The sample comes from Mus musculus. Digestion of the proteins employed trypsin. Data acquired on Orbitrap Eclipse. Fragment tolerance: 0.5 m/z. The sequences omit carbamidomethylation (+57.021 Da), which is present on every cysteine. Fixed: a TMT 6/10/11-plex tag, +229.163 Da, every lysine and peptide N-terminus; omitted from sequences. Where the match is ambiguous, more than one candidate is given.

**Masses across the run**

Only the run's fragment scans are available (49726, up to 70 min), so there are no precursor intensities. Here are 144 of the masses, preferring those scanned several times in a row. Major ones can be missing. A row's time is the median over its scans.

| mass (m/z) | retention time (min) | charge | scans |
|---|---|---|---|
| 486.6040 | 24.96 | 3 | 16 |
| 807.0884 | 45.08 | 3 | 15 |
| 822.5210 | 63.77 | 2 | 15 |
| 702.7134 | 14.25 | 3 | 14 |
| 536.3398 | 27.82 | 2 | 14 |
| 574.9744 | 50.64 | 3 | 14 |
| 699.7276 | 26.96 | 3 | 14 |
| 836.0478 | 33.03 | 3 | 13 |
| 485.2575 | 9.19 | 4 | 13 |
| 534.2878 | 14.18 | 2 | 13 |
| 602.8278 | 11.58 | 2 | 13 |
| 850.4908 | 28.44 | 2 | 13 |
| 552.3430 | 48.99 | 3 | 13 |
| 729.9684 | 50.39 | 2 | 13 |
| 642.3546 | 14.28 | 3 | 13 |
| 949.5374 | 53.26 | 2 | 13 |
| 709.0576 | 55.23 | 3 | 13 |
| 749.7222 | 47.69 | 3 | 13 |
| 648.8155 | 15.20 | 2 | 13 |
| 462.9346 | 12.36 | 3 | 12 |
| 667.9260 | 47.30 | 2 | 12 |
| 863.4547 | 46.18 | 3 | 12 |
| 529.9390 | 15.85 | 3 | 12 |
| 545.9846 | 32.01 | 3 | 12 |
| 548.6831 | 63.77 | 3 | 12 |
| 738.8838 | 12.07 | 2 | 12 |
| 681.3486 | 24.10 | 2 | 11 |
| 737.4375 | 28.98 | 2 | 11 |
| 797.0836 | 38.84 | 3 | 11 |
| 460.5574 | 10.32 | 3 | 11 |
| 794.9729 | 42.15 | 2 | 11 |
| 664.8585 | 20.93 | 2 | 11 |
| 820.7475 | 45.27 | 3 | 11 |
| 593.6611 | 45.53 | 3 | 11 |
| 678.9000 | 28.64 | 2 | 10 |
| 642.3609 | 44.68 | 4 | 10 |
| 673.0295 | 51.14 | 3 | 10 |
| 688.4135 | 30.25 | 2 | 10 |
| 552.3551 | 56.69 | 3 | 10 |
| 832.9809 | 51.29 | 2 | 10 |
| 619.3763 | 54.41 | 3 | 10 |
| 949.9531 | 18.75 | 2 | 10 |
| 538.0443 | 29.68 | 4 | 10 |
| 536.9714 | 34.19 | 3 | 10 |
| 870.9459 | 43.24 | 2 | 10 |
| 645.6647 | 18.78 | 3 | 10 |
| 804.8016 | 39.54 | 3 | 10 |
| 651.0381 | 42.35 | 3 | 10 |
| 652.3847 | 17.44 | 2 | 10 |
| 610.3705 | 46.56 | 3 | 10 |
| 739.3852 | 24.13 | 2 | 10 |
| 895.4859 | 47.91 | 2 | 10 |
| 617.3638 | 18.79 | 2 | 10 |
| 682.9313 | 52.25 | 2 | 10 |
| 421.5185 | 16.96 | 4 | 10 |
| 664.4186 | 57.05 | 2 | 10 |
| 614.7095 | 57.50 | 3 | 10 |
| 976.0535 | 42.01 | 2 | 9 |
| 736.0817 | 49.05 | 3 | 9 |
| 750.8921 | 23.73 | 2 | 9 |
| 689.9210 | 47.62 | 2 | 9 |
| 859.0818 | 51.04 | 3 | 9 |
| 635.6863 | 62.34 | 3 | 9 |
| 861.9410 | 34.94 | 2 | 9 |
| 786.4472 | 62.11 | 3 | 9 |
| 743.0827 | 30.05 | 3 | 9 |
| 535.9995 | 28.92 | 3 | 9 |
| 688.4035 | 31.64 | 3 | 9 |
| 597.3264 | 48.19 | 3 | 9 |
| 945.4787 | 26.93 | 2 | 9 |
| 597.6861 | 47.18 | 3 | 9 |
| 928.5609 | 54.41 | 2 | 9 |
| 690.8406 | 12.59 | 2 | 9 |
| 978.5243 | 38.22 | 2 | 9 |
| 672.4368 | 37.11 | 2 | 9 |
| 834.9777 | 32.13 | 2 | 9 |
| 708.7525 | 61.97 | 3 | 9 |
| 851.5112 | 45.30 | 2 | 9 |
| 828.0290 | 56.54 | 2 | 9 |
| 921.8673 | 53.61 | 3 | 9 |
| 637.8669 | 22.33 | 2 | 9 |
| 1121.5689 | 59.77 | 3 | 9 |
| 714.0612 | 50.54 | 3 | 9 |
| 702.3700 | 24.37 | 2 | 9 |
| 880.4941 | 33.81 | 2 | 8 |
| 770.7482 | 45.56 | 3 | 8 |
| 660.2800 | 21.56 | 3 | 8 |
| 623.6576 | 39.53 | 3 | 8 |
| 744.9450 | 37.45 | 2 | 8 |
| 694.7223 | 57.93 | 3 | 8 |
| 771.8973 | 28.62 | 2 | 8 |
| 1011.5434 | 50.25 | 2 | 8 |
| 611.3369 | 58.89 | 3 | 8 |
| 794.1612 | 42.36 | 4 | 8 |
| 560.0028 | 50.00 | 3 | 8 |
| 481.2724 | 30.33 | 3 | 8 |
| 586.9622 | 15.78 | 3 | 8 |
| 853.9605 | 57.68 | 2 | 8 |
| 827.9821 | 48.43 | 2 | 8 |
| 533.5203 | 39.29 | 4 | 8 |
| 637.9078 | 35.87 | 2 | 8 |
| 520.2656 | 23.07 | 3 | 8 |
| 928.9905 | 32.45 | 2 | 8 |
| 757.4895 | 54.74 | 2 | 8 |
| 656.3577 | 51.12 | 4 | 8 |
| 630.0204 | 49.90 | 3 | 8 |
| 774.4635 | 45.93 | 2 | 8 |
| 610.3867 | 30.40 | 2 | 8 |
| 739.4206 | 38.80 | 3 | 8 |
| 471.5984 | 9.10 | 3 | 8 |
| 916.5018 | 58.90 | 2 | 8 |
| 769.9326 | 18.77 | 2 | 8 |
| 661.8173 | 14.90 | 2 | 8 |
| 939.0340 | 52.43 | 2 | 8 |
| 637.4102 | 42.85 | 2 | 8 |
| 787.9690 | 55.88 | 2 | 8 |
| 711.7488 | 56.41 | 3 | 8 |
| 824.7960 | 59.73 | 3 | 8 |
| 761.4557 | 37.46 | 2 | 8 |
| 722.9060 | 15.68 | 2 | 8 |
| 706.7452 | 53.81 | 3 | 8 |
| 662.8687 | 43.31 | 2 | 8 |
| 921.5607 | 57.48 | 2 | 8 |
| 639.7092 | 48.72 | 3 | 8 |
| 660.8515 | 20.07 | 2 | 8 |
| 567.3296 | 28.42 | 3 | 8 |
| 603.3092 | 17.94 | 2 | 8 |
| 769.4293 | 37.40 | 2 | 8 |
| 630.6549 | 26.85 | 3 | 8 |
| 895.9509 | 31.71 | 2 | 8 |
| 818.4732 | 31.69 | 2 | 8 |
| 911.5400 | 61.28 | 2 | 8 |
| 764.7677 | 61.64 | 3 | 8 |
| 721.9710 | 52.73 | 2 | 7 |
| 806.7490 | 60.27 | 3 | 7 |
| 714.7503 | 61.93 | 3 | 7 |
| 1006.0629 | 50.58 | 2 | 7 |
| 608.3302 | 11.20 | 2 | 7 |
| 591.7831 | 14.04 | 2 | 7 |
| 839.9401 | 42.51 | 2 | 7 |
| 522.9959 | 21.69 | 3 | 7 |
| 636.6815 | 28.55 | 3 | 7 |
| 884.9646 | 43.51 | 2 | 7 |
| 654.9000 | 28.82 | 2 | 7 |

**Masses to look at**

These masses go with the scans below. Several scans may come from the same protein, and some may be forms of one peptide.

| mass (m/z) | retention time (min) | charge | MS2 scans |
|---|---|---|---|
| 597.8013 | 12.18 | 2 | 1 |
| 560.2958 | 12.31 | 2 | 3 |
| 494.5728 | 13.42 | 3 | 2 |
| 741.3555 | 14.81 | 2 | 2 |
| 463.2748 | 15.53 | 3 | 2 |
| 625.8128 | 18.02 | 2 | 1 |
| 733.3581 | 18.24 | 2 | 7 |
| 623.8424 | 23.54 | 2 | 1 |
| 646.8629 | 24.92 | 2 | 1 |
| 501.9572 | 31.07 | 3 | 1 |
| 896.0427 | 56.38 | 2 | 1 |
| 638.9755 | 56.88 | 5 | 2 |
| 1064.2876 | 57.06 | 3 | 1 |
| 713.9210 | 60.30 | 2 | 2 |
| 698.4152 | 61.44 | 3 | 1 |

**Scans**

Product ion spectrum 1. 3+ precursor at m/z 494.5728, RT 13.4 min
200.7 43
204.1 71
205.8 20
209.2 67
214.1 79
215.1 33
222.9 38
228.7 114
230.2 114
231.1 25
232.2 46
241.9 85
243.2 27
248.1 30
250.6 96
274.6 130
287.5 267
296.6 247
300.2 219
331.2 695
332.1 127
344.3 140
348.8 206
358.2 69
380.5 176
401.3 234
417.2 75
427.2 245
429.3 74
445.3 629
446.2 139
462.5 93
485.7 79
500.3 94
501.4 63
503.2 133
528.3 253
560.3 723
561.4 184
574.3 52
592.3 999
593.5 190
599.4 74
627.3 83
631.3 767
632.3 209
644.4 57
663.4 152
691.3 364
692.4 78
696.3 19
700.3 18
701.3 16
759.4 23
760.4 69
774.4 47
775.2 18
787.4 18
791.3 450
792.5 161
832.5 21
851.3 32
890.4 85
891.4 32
Top candidate: NTM(+15.99)VCAGGDGVR
ID confidence: confident, 99%
Assigned peaks: 331.2 (y3), 344.3 (b1), 417.2 (a2), 427.2 (b2-H2O), 429.3 (y4-NH3), 445.3 (b2), 503.2 (y5), 560.3 (y6), 561.4 (y6 isotope), 574.3 (b3-H2O), 592.3 (b3), 593.5 (b3 isotope), 631.3 (y7), 632.3 (y7 isotope), 663.4 (a4), 691.3 (b4), 692.4 (b4 isotope), 774.4 (y8-NH3), 775.2 (y8-NH3 isotope), 791.3 (y8), 792.5 (y8 isotope), 851.3 (b5), 890.4 (y9), 891.4 (y9 isotope)

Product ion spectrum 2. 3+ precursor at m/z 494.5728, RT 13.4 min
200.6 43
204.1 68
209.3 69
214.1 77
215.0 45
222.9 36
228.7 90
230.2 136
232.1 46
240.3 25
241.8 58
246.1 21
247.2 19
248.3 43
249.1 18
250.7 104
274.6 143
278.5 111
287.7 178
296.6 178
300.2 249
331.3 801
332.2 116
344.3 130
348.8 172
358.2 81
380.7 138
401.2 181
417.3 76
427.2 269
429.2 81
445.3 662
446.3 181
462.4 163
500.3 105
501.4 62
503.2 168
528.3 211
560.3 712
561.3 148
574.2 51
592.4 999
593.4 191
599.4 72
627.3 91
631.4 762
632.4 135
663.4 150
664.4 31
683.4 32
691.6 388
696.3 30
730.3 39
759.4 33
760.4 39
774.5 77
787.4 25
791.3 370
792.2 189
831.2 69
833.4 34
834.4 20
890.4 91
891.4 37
Same precursor as scan 1 and at about the same time. Recurring here: that scan's b3, b4, y3, y5, y6, y7, y8 and y9.
Top candidate: NTM(+15.99)VCAGGDGVR
ID confidence: confident, 99%
Assigned peaks: 331.3 (y3), 344.3 (b1), 417.3 (a2), 427.2 (b2-H2O), 429.2 (y4-NH3), 445.3 (b2), 446.3 (y4), 503.2 (y5), 560.3 (y6), 561.3 (y6 isotope), 592.4 (b3), 593.4 (b3 isotope), 631.4 (y7), 632.4 (y7 isotope), 663.4 (a4), 691.6 (b4), 791.3 (y8), 792.2 (y8 isotope), 833.4 (b5-H2O), 890.4 (y9), 891.4 (y9 isotope)

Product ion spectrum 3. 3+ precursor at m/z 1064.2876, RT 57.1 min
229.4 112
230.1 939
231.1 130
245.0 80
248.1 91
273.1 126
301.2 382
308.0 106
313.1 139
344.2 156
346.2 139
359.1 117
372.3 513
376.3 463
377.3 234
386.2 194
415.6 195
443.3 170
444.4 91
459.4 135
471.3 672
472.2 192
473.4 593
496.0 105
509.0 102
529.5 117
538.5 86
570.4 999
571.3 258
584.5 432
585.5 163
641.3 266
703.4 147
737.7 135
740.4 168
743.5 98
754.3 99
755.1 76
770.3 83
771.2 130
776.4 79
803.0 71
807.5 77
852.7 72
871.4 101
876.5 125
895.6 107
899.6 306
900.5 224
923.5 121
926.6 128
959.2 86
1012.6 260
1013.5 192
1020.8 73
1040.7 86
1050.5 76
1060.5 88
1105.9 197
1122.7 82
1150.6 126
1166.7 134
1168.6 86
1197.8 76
Top candidate: AAVLWELHKPFTIEDIEVAPPK
ID confidence: confident, 99%
Assigned peaks: 273.1 (a1), 301.2 (b1), 344.2 (a2), 372.3 (b2), 376.3 (y1), 443.3 (a3), 471.3 (b3), 472.2 (b3 isotope), 473.4 (y2), 570.4 (y3), 571.3 (y3 isotope), 584.5 (b4), 585.5 (b4 isotope), 641.3 (y4), 740.4 (y5), 770.3 (b5), 899.6 (b6), 900.5 (b6 isotope), 926.6 (b12²⁺), 1012.6 (b7), 1013.5 (b7 isotope)

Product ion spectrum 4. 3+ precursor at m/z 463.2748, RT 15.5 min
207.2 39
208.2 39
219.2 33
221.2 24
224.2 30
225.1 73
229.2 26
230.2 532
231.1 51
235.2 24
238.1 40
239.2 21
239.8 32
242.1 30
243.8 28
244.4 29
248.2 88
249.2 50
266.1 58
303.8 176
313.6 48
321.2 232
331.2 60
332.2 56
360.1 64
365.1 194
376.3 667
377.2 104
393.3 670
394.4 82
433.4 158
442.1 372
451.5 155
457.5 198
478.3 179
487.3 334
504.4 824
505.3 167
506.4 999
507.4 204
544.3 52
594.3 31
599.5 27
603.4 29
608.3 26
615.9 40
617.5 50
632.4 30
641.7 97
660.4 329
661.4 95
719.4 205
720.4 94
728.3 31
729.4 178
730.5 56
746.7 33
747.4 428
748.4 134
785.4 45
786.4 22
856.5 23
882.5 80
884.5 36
Top candidate: YIPGSHQK
ID confidence: confident, 99%
Assigned peaks: 321.2 (y3²⁺), 376.3 (y1), 377.2 (y1 isotope), 393.3 (b1 or y5²⁺), 442.1 (y6²⁺), 457.5 (precursor-H2O³⁺), 478.3 (a2), 487.3 (y2-NH3), 504.4 (y2), 505.3 (y2 isotope), 506.4 (b2), 507.4 (b2 isotope), 603.4 (b3), 660.4 (b4), 661.4 (b4 isotope), 747.4 (b5), 748.4 (b5 isotope), 785.4 (y5), 786.4 (y5 isotope), 882.5 (y6), 884.5 (b6)

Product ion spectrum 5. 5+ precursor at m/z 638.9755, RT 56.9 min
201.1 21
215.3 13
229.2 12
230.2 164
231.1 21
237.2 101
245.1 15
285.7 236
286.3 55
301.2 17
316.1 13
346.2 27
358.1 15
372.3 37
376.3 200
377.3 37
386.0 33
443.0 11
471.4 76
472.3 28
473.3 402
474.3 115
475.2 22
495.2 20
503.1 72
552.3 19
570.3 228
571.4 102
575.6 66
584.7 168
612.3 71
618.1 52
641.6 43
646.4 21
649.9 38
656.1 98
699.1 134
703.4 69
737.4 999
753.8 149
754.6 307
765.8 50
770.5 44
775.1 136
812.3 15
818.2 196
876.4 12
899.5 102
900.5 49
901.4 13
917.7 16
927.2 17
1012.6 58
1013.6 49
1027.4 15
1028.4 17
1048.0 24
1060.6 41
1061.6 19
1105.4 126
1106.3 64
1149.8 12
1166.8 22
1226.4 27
The same neutral mass as scan 3, at another charge and at about the same time. Shared peaks include scan 3's b3, b5, b6, b7, y1, y2, y3 and y4.
Top candidate: AAVLWELHKPFTIEDIEVAPPK
ID confidence: confident, 99%
Assigned peaks: 237.2 (y2²⁺), 285.7 (y3²⁺), 301.2 (b1), 372.3 (b2), 376.3 (y1), 377.3 (y1 isotope), 471.4 (b3), 472.3 (b3 isotope), 473.3 (y2), 474.3 (y2 isotope), 570.3 (y3), 571.4 (y3 isotope), 575.6 (b8²⁺), 584.7 (b11³⁺), 641.6 (y4), 656.1 (b13³⁺), 699.1 (b14³⁺), 737.4 (b15³⁺), 753.8 (b9²⁺), 770.5 (b5), 775.1 (b16³⁺), 899.5 (b6), 900.5 (b6 isotope), 1012.6 (b7), 1105.4 (b15²⁺), 1226.4 (b17²⁺)

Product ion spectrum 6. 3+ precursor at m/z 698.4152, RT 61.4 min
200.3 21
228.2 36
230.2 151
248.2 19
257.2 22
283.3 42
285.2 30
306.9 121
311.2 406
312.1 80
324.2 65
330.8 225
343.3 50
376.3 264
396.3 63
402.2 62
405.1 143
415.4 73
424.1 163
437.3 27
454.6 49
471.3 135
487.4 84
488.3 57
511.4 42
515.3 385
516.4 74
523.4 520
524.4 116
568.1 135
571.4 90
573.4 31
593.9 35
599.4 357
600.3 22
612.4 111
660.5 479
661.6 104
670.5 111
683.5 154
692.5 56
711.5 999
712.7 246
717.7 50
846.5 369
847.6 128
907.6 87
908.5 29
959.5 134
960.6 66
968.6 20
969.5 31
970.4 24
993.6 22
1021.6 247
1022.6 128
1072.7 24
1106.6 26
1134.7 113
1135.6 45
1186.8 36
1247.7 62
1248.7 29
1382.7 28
Top candidate: DGLPVPVNIIWHFK
ID confidence: confident, 99%
Assigned peaks: 306.9 (b4²⁺), 330.8 (y3²⁺), 376.3 (y1), 402.2 (b2), 405.1 (b6²⁺), 487.4 (a3), 511.4 (b8²⁺), 515.3 (b3), 516.4 (b3 isotope), 523.4 (y2), 524.4 (y2 isotope), 568.1 (b9²⁺), 593.9 (y7²⁺), 612.4 (b4), 660.5 (y3), 661.6 (y3 isotope), 683.5 (a5 or y9-NH3²⁺), 711.5 (b5), 712.7 (b5 isotope), 717.7 (b11²⁺), 846.5 (y4), 847.6 (y4 isotope), 907.6 (b7), 908.5 (b7 isotope), 959.5 (y5), 960.6 (y5 isotope), 1021.6 (b8), 1022.6 (b8 isotope), 1072.7 (y6), 1134.7 (b9), 1135.6 (b9 isotope), 1186.8 (y7), 1247.7 (b10), 1248.7 (b10 isotope), 1382.7 (y9)

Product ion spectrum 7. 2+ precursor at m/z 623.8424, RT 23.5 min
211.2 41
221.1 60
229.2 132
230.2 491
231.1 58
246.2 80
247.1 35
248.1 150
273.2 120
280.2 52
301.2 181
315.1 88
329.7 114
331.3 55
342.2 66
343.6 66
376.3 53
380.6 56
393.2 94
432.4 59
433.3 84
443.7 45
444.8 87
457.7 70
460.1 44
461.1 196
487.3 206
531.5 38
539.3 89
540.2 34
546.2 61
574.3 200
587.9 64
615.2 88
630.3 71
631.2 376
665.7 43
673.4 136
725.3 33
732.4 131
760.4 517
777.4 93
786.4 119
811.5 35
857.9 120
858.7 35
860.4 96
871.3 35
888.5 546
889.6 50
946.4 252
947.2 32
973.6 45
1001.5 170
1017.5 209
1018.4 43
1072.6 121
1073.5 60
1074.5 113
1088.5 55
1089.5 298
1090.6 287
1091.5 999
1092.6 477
Top candidate: ACLGEQLAR
ID confidence: confident, 99%
Assigned peaks: 229.2 (y2-NH3), 246.2 (y2), 273.2 (a1), 301.2 (b1), 342.2 (y3-NH3), 433.3 (a2), 461.1 (b2), 487.3 (y4), 574.3 (b3), 631.2 (b4), 673.4 (y6), 732.4 (a5), 760.4 (b5), 786.4 (y7), 860.4 (a6), 888.5 (b6), 889.6 (b6 isotope), 946.4 (y8), 973.6 (a7), 1001.5 (b7), 1072.6 (b8), 1073.5 (b8 isotope)

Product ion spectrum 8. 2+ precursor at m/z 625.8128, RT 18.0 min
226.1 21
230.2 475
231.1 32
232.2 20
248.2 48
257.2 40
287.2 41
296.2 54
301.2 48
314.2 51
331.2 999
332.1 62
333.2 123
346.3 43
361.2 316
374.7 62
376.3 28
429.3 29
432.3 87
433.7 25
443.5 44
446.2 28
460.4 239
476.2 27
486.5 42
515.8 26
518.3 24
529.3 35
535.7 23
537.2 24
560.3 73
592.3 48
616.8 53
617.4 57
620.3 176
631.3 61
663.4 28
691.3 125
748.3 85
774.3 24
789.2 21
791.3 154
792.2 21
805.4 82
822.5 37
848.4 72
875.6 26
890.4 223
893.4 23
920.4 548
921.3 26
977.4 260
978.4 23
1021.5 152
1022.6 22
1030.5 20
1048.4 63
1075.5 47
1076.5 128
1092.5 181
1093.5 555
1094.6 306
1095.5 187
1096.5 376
Relative to scan 1, the neutral mass is about 231.09 Da lighter. Shared peaks include that scan's y3, y6, y7, y8 and y9. Moved by the same mass: scan 1's b3 to 361.2 (b1 here), b4 to 460.4 (b2 here), b5 to 620.3 (b3 here).
Top candidate: MVCAGGDGVR
ID confidence: confident, 99%
Assigned peaks: 257.2 (y2-NH3), 314.2 (y3-NH3), 331.2 (y3), 333.2 (a1), 361.2 (b1), 429.3 (y4-NH3), 432.3 (a2), 446.2 (y4), 460.4 (b2), 560.3 (y6), 592.3 (a3), 616.8 (precursor-H2O²⁺), 620.3 (b3), 631.3 (y7), 663.4 (a4), 691.3 (b4), 748.3 (b5), 774.3 (y8-NH3), 791.3 (y8), 792.2 (y8 isotope), 805.4 (b6), 890.4 (y9), 920.4 (b7), 921.3 (b7 isotope), 977.4 (b8), 978.4 (b8 isotope), 1076.5 (b9)

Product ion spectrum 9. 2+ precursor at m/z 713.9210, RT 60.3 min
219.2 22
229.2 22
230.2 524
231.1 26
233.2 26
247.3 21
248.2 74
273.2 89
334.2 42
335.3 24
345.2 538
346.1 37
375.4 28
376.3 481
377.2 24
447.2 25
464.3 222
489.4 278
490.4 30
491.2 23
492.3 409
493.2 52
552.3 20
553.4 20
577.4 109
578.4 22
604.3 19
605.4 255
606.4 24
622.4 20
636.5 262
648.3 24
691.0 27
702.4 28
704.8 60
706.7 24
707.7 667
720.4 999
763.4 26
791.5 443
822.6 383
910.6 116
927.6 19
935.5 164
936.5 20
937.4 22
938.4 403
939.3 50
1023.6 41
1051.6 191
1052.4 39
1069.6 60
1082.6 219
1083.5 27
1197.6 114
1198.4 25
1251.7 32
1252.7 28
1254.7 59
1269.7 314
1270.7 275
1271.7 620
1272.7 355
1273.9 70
Top candidate: DFIDAFLK
ID confidence: confident, 99%
Assigned peaks: 345.2 (b1), 376.3 (y1), 377.2 (y1 isotope), 464.3 (a2), 489.4 (y2), 490.4 (y2 isotope), 492.3 (b2), 493.2 (b2 isotope), 577.4 (a3), 605.4 (b3), 606.4 (b3 isotope), 636.5 (y3), 702.4 (b4-H2O), 707.7 (y4), 720.4 (b4), 763.4 (a5), 791.5 (b5), 822.6 (y5), 910.6 (a6), 935.5 (y6), 936.5 (y6 isotope), 938.4 (b6), 939.3 (b6 isotope), 1023.6 (a7), 1051.6 (b7), 1052.4 (b7 isotope), 1082.6 (y7), 1083.5 (y7 isotope)

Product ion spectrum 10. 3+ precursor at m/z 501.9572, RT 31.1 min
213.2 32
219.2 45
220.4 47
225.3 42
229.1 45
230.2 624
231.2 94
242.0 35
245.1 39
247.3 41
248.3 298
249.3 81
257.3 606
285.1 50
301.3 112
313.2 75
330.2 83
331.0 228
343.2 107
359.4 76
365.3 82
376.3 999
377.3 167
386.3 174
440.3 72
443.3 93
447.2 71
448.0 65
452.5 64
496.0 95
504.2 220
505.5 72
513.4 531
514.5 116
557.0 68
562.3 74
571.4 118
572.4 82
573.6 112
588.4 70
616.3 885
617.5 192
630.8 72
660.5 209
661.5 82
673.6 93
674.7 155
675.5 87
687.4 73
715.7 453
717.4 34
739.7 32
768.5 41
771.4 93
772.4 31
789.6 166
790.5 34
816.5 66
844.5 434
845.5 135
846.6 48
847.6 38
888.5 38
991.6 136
Top candidate: ASDLVEFHK
ID confidence: confident, 99%
Assigned peaks: 257.3 (y2²⁺), 301.3 (b1), 331.0 (y3²⁺), 376.3 (y1), 377.3 (y1 isotope), 386.3 (y4-H2O²⁺), 513.4 (y2), 514.5 (y2 isotope), 616.3 (b4), 617.5 (b4 isotope), 660.5 (y3), 661.5 (y3 isotope), 789.6 (y4), 790.5 (y4 isotope), 844.5 (b6), 845.5 (b6 isotope), 888.5 (y5), 991.6 (b7)

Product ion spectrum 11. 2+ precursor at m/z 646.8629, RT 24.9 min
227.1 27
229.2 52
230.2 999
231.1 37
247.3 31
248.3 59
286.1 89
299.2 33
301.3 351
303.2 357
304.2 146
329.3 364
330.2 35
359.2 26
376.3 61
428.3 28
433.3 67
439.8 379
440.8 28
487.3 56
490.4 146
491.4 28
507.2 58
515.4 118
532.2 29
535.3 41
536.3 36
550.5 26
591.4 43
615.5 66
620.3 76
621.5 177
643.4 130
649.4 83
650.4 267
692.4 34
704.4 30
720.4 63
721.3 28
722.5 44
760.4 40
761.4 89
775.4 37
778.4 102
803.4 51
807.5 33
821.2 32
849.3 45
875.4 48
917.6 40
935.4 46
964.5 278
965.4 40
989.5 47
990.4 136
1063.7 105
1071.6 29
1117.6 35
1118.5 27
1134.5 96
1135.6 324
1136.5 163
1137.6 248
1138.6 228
Top candidate: VWQCGGK
ID confidence: confident, 99%
Assigned peaks: 301.3 (a1), 329.3 (b1), 359.2 (y1-NH3), 376.3 (y1), 433.3 (y2), 487.3 (a2), 490.4 (y3), 491.4 (y3 isotope), 515.4 (b2), 615.5 (a3), 643.4 (b3), 650.4 (y4), 760.4 (y5-H2O), 761.4 (y5-NH3), 775.4 (a4), 778.4 (y5), 803.4 (b4), 917.6 (b6), 964.5 (y6), 965.4 (y6 isotope)

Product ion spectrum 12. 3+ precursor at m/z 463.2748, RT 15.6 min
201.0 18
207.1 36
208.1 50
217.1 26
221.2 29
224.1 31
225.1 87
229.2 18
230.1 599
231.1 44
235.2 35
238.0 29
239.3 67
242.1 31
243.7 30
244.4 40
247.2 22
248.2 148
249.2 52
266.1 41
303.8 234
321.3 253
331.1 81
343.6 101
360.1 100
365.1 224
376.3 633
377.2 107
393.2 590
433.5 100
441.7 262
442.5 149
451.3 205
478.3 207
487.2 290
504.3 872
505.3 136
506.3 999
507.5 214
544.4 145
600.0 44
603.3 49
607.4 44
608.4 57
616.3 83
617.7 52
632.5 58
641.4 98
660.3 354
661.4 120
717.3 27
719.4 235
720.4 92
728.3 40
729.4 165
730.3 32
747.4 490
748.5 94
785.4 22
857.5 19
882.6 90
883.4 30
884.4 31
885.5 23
The same precursor as scan 4 and at about the same time. Recurring here: scan 4's b5, b6, y1, y2, y3²⁺, y5, y6 and y6²⁺.
Top candidate: YIPGSHQK
ID confidence: confident, 99%
Assigned peaks: 321.3 (y3²⁺), 376.3 (y1), 377.2 (y1 isotope), 393.2 (b1 or y5²⁺), 441.7 (y6²⁺), 478.3 (a2), 504.3 (y2), 505.3 (y2 isotope), 506.3 (b2), 507.5 (b2 isotope), 603.3 (b3), 641.4 (y3), 660.3 (b4), 661.4 (b4 isotope), 728.3 (y4), 729.4 (b5-H2O), 730.3 (b5-H2O isotope), 747.4 (b5), 748.5 (b5 isotope), 785.4 (y5), 882.6 (y6), 883.4 (y6 isotope), 884.4 (b6)

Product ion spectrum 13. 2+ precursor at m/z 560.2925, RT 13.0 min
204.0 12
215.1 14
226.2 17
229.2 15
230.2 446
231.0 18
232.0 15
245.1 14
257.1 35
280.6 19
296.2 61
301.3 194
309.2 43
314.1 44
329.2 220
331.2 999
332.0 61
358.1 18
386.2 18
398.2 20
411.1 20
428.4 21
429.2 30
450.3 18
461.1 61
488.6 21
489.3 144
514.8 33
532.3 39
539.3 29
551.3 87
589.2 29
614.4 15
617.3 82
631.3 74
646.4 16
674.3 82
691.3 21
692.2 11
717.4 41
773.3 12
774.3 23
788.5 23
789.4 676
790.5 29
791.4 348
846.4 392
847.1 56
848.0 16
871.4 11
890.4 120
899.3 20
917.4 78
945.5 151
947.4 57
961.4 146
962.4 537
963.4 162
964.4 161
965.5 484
Compared with scan 8, the neutral mass is about 131.04 Da lighter. The peaks in common include that scan's y3, y7 and y8. Shifted by that mass: that scan's b2 to 329.2 (b1 here), b3 to 489.3 (b2 here), b5 to 617.3 (b4 here), b6 to 674.3 (b5 here), b7 to 789.4 (b6 here).
Top candidate: VCAGGDGVR
ID confidence: confident, 99%
Assigned peaks: 257.1 (y2-NH3), 301.3 (a1), 314.1 (y3-NH3), 329.2 (b1), 331.2 (y3), 429.2 (y4-NH3), 461.1 (a2), 489.3 (b2), 532.3 (a3), 551.3 (precursor-H2O²⁺), 589.2 (a4), 617.3 (b4), 631.3 (y7), 674.3 (b5), 774.3 (y8-NH3), 789.4 (b6), 790.5 (b6 isotope), 791.4 (y8), 846.4 (b7), 917.4 (a8), 945.5 (b8)

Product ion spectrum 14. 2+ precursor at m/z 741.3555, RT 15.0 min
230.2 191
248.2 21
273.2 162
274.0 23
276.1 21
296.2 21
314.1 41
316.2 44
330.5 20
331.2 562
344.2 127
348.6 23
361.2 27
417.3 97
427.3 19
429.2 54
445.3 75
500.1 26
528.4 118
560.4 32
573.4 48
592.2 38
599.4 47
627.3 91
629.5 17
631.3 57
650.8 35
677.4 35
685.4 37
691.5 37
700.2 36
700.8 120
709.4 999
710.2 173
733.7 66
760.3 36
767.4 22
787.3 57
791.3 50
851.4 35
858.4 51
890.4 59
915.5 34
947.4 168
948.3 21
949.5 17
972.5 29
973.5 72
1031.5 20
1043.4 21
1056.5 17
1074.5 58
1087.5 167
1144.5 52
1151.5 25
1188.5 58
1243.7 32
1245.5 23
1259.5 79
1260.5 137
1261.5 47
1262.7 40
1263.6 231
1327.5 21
The same neutral mass as scan 1, in a different charge state, but 2 min later. Recurring here: that scan's b3, b4, b5, y3, y6, y7, y8 and y9.
Top candidate: NTM(+15.99)VCAGGDGVR
ID confidence: confident, 99%
Assigned peaks: 314.1 (y3-NH3), 331.2 (y3), 344.2 (b1), 417.3 (a2), 427.3 (b2-H2O), 429.2 (y4-NH3), 445.3 (b2), 560.4 (y6), 592.2 (b3), 631.3 (y7), 691.5 (b4), 791.3 (y8), 851.4 (b5), 890.4 (y9), 1151.5 (b9)

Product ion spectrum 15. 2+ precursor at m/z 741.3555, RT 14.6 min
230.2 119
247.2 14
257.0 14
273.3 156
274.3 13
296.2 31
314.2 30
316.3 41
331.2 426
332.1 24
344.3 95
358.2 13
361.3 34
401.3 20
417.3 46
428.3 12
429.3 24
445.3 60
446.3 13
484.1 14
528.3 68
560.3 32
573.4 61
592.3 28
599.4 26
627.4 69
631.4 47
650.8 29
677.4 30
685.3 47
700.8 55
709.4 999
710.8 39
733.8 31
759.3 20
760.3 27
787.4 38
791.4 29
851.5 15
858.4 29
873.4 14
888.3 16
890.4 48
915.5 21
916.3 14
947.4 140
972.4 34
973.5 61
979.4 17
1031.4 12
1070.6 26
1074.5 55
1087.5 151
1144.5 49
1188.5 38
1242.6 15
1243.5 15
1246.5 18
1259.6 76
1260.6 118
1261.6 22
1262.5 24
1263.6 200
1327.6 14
The same precursor as scan 14 and at about the same time. Shared peaks include that scan's b1, b2, b3, y3, y6, y7, y8 and y9.
Top candidate: NTM(+15.99)VCAGGDGVR
ID confidence: confident, 99%
Assigned peaks: 314.2 (y3-NH3), 331.2 (y3), 344.3 (b1), 417.3 (a2), 429.3 (y4-NH3), 445.3 (b2), 560.3 (y6), 592.3 (b3), 631.4 (y7), 791.4 (y8), 890.4 (y9)

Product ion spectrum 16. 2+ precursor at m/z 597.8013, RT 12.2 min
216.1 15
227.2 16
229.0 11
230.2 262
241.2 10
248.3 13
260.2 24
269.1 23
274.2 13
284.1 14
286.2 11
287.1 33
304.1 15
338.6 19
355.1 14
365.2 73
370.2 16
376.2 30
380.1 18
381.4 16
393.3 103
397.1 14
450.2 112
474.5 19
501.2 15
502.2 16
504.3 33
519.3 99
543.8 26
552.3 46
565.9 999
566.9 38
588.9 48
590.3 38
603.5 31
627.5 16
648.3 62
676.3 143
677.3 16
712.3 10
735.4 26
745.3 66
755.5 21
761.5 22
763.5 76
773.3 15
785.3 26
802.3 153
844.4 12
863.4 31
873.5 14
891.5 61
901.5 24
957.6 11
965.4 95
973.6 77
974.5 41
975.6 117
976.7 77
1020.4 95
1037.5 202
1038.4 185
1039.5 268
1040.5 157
Top candidate: YGPESQER
ID confidence: confident, 99%
Assigned peaks: 260.2 (y4²⁺), 287.1 (y2-NH3), 365.2 (a1), 393.3 (b1), 450.2 (b2), 519.3 (y4 or a3), 588.9 (precursor-H2O²⁺), 676.3 (b4), 677.3 (b4 isotope), 735.4 (a5), 763.5 (b5), 785.3 (y7-NH3), 802.3 (y7), 863.4 (a6), 891.5 (b6), 1020.4 (b7)

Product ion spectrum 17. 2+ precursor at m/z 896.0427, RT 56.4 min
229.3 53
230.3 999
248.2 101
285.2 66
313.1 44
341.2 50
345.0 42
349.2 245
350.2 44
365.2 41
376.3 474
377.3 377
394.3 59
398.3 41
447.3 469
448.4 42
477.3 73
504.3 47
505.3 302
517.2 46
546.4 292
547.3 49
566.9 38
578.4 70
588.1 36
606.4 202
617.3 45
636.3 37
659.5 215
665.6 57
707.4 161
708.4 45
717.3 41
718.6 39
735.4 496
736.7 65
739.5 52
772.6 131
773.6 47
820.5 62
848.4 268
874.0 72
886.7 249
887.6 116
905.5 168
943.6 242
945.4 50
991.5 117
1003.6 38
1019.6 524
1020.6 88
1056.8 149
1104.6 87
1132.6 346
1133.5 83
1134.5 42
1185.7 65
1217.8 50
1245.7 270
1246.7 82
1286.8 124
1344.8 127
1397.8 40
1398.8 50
Top candidate: FQTELGNLLVAK
ID confidence: confident, 99%
Assigned peaks: 349.2 (a1), 376.3 (y1), 447.3 (y2), 448.4 (y2 isotope), 477.3 (a2), 505.3 (b2), 546.4 (y3), 547.3 (y3 isotope), 578.4 (a3), 606.4 (b3), 659.5 (y4), 707.4 (a4), 717.3 (b4-H2O), 735.4 (b4), 772.6 (y5), 773.6 (y5 isotope), 820.5 (a5), 848.4 (b5), 886.7 (y6), 887.6 (y6 isotope), 905.5 (b6), 943.6 (y7), 991.5 (a7), 1019.6 (b7), 1020.6 (b7 isotope), 1056.8 (y8), 1104.6 (a8), 1132.6 (b8), 1133.5 (b8 isotope), 1185.7 (y9), 1217.8 (a9), 1245.7 (b9), 1246.7 (b9 isotope), 1286.8 (y10), 1344.8 (b10), 1398.8 (b11-NH3)

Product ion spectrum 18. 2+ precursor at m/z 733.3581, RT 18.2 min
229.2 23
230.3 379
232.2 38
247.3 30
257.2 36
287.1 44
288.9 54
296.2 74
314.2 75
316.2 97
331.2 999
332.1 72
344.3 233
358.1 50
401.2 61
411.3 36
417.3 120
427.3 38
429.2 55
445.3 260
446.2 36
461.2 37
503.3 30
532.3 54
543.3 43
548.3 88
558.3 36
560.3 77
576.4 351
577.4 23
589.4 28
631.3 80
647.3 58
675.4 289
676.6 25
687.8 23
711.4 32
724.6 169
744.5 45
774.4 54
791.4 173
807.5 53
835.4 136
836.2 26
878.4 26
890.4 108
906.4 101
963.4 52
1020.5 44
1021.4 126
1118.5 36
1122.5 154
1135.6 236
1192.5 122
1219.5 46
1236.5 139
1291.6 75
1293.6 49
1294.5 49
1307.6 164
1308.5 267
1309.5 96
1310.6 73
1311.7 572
Relative to scan 14, this peptide measures about 15.99 Da lighter. Shared peaks include scan 14's b1, b2, y3, y6, y7, y8 and y9. Moved by the same mass: that scan's b3 to 576.4, b4 to 675.4, b5 to 835.4, b9 to 1135.6.
Top candidate: NTMVCAGGDGVR
ID confidence: confident, 99%
Assigned peaks: 257.2 (y2-NH3), 314.2 (y3-NH3), 316.2 (a1), 331.2 (y3), 344.3 (b1), 417.3 (a2), 427.3 (b2-H2O), 429.2 (y4-NH3), 445.3 (b2), 503.3 (y5), 543.3 (y6-NH3), 548.3 (a3), 558.3 (b3-H2O), 560.3 (y6), 576.4 (b3), 577.4 (b3 isotope), 631.3 (y7), 647.3 (a4), 675.4 (b4), 724.6 (precursor-H2O²⁺), 774.4 (y8-NH3), 791.4 (y8), 807.5 (a5), 835.4 (b5), 878.4 (a6), 890.4 (y9), 906.4 (b6), 963.4 (b7), 1020.5 (b8), 1021.4 (y10), 1118.5 (b9-NH3), 1122.5 (y11), 1135.6 (b9), 1192.5 (b10), 1291.6 (b11)

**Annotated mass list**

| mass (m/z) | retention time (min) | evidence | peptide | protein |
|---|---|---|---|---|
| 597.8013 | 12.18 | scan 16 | YGPESQER | Enpp7 |
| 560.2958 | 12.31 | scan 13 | VCAGGDGVR | Cela1 |
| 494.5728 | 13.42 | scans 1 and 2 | NTM(+15.99)VCAGGDGVR | Cela1 |
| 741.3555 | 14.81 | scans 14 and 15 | NTM(+15.99)VCAGGDGVR | Cela1 |
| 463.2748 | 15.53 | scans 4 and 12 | YIPGSHQK | Cyp2j6 |
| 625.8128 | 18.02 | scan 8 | MVCAGGDGVR | Cela1 |
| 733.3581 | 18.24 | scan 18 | NTMVCAGGDGVR | Cela1 |
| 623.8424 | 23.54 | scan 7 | ACLGEQLAR | Cyp2j6 |
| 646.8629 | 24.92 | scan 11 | VWQCGGK | Galnt4 |
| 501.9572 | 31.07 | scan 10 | ASDLVEFHK | Enpp7 |
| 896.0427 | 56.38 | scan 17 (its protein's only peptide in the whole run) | FQTELGNLLVAK | Gbp2 (rests on one peptide) |
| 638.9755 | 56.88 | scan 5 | AAVLWELHKPFTIEDIEVAPPK | Adh1 |
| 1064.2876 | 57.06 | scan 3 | AAVLWELHKPFTIEDIEVAPPK | Adh1 |
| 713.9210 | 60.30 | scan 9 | DFIDAFLK | Cyp2j6 |
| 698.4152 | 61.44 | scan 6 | DGLPVPVNIIWHFK | Galnt4 |

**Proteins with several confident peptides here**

- Scans 1, 2, 8, 13, 14, 15 and 18: 3 peptides of Chymotrypsin-like elastase family member 1 (Cela1, Q91X79). These scans cover residues 196-207 of its 266 residues.
- Scans 4, 7, 9 and 12: 3 peptides of Cytochrome P450 2J6 (Cyp2j6, O54750). These scans cover residues 239-246, 276-283 and 446-454 of its 501 residues.
- Scans 6 and 11: 2 peptides of Polypeptide N-acetylgalactosaminyltransferase 4 (Galnt4, O08832). These scans cover residues 345-351 and 521-534 of its 578 residues.
- Scans 10 and 16: 2 peptides of Ectonucleotide pyrophosphatase/phosphodiesterase family member 7 (Enpp7, Q3TIW9). These scans cover residues 202-209 and 253-261 of its 439 residues.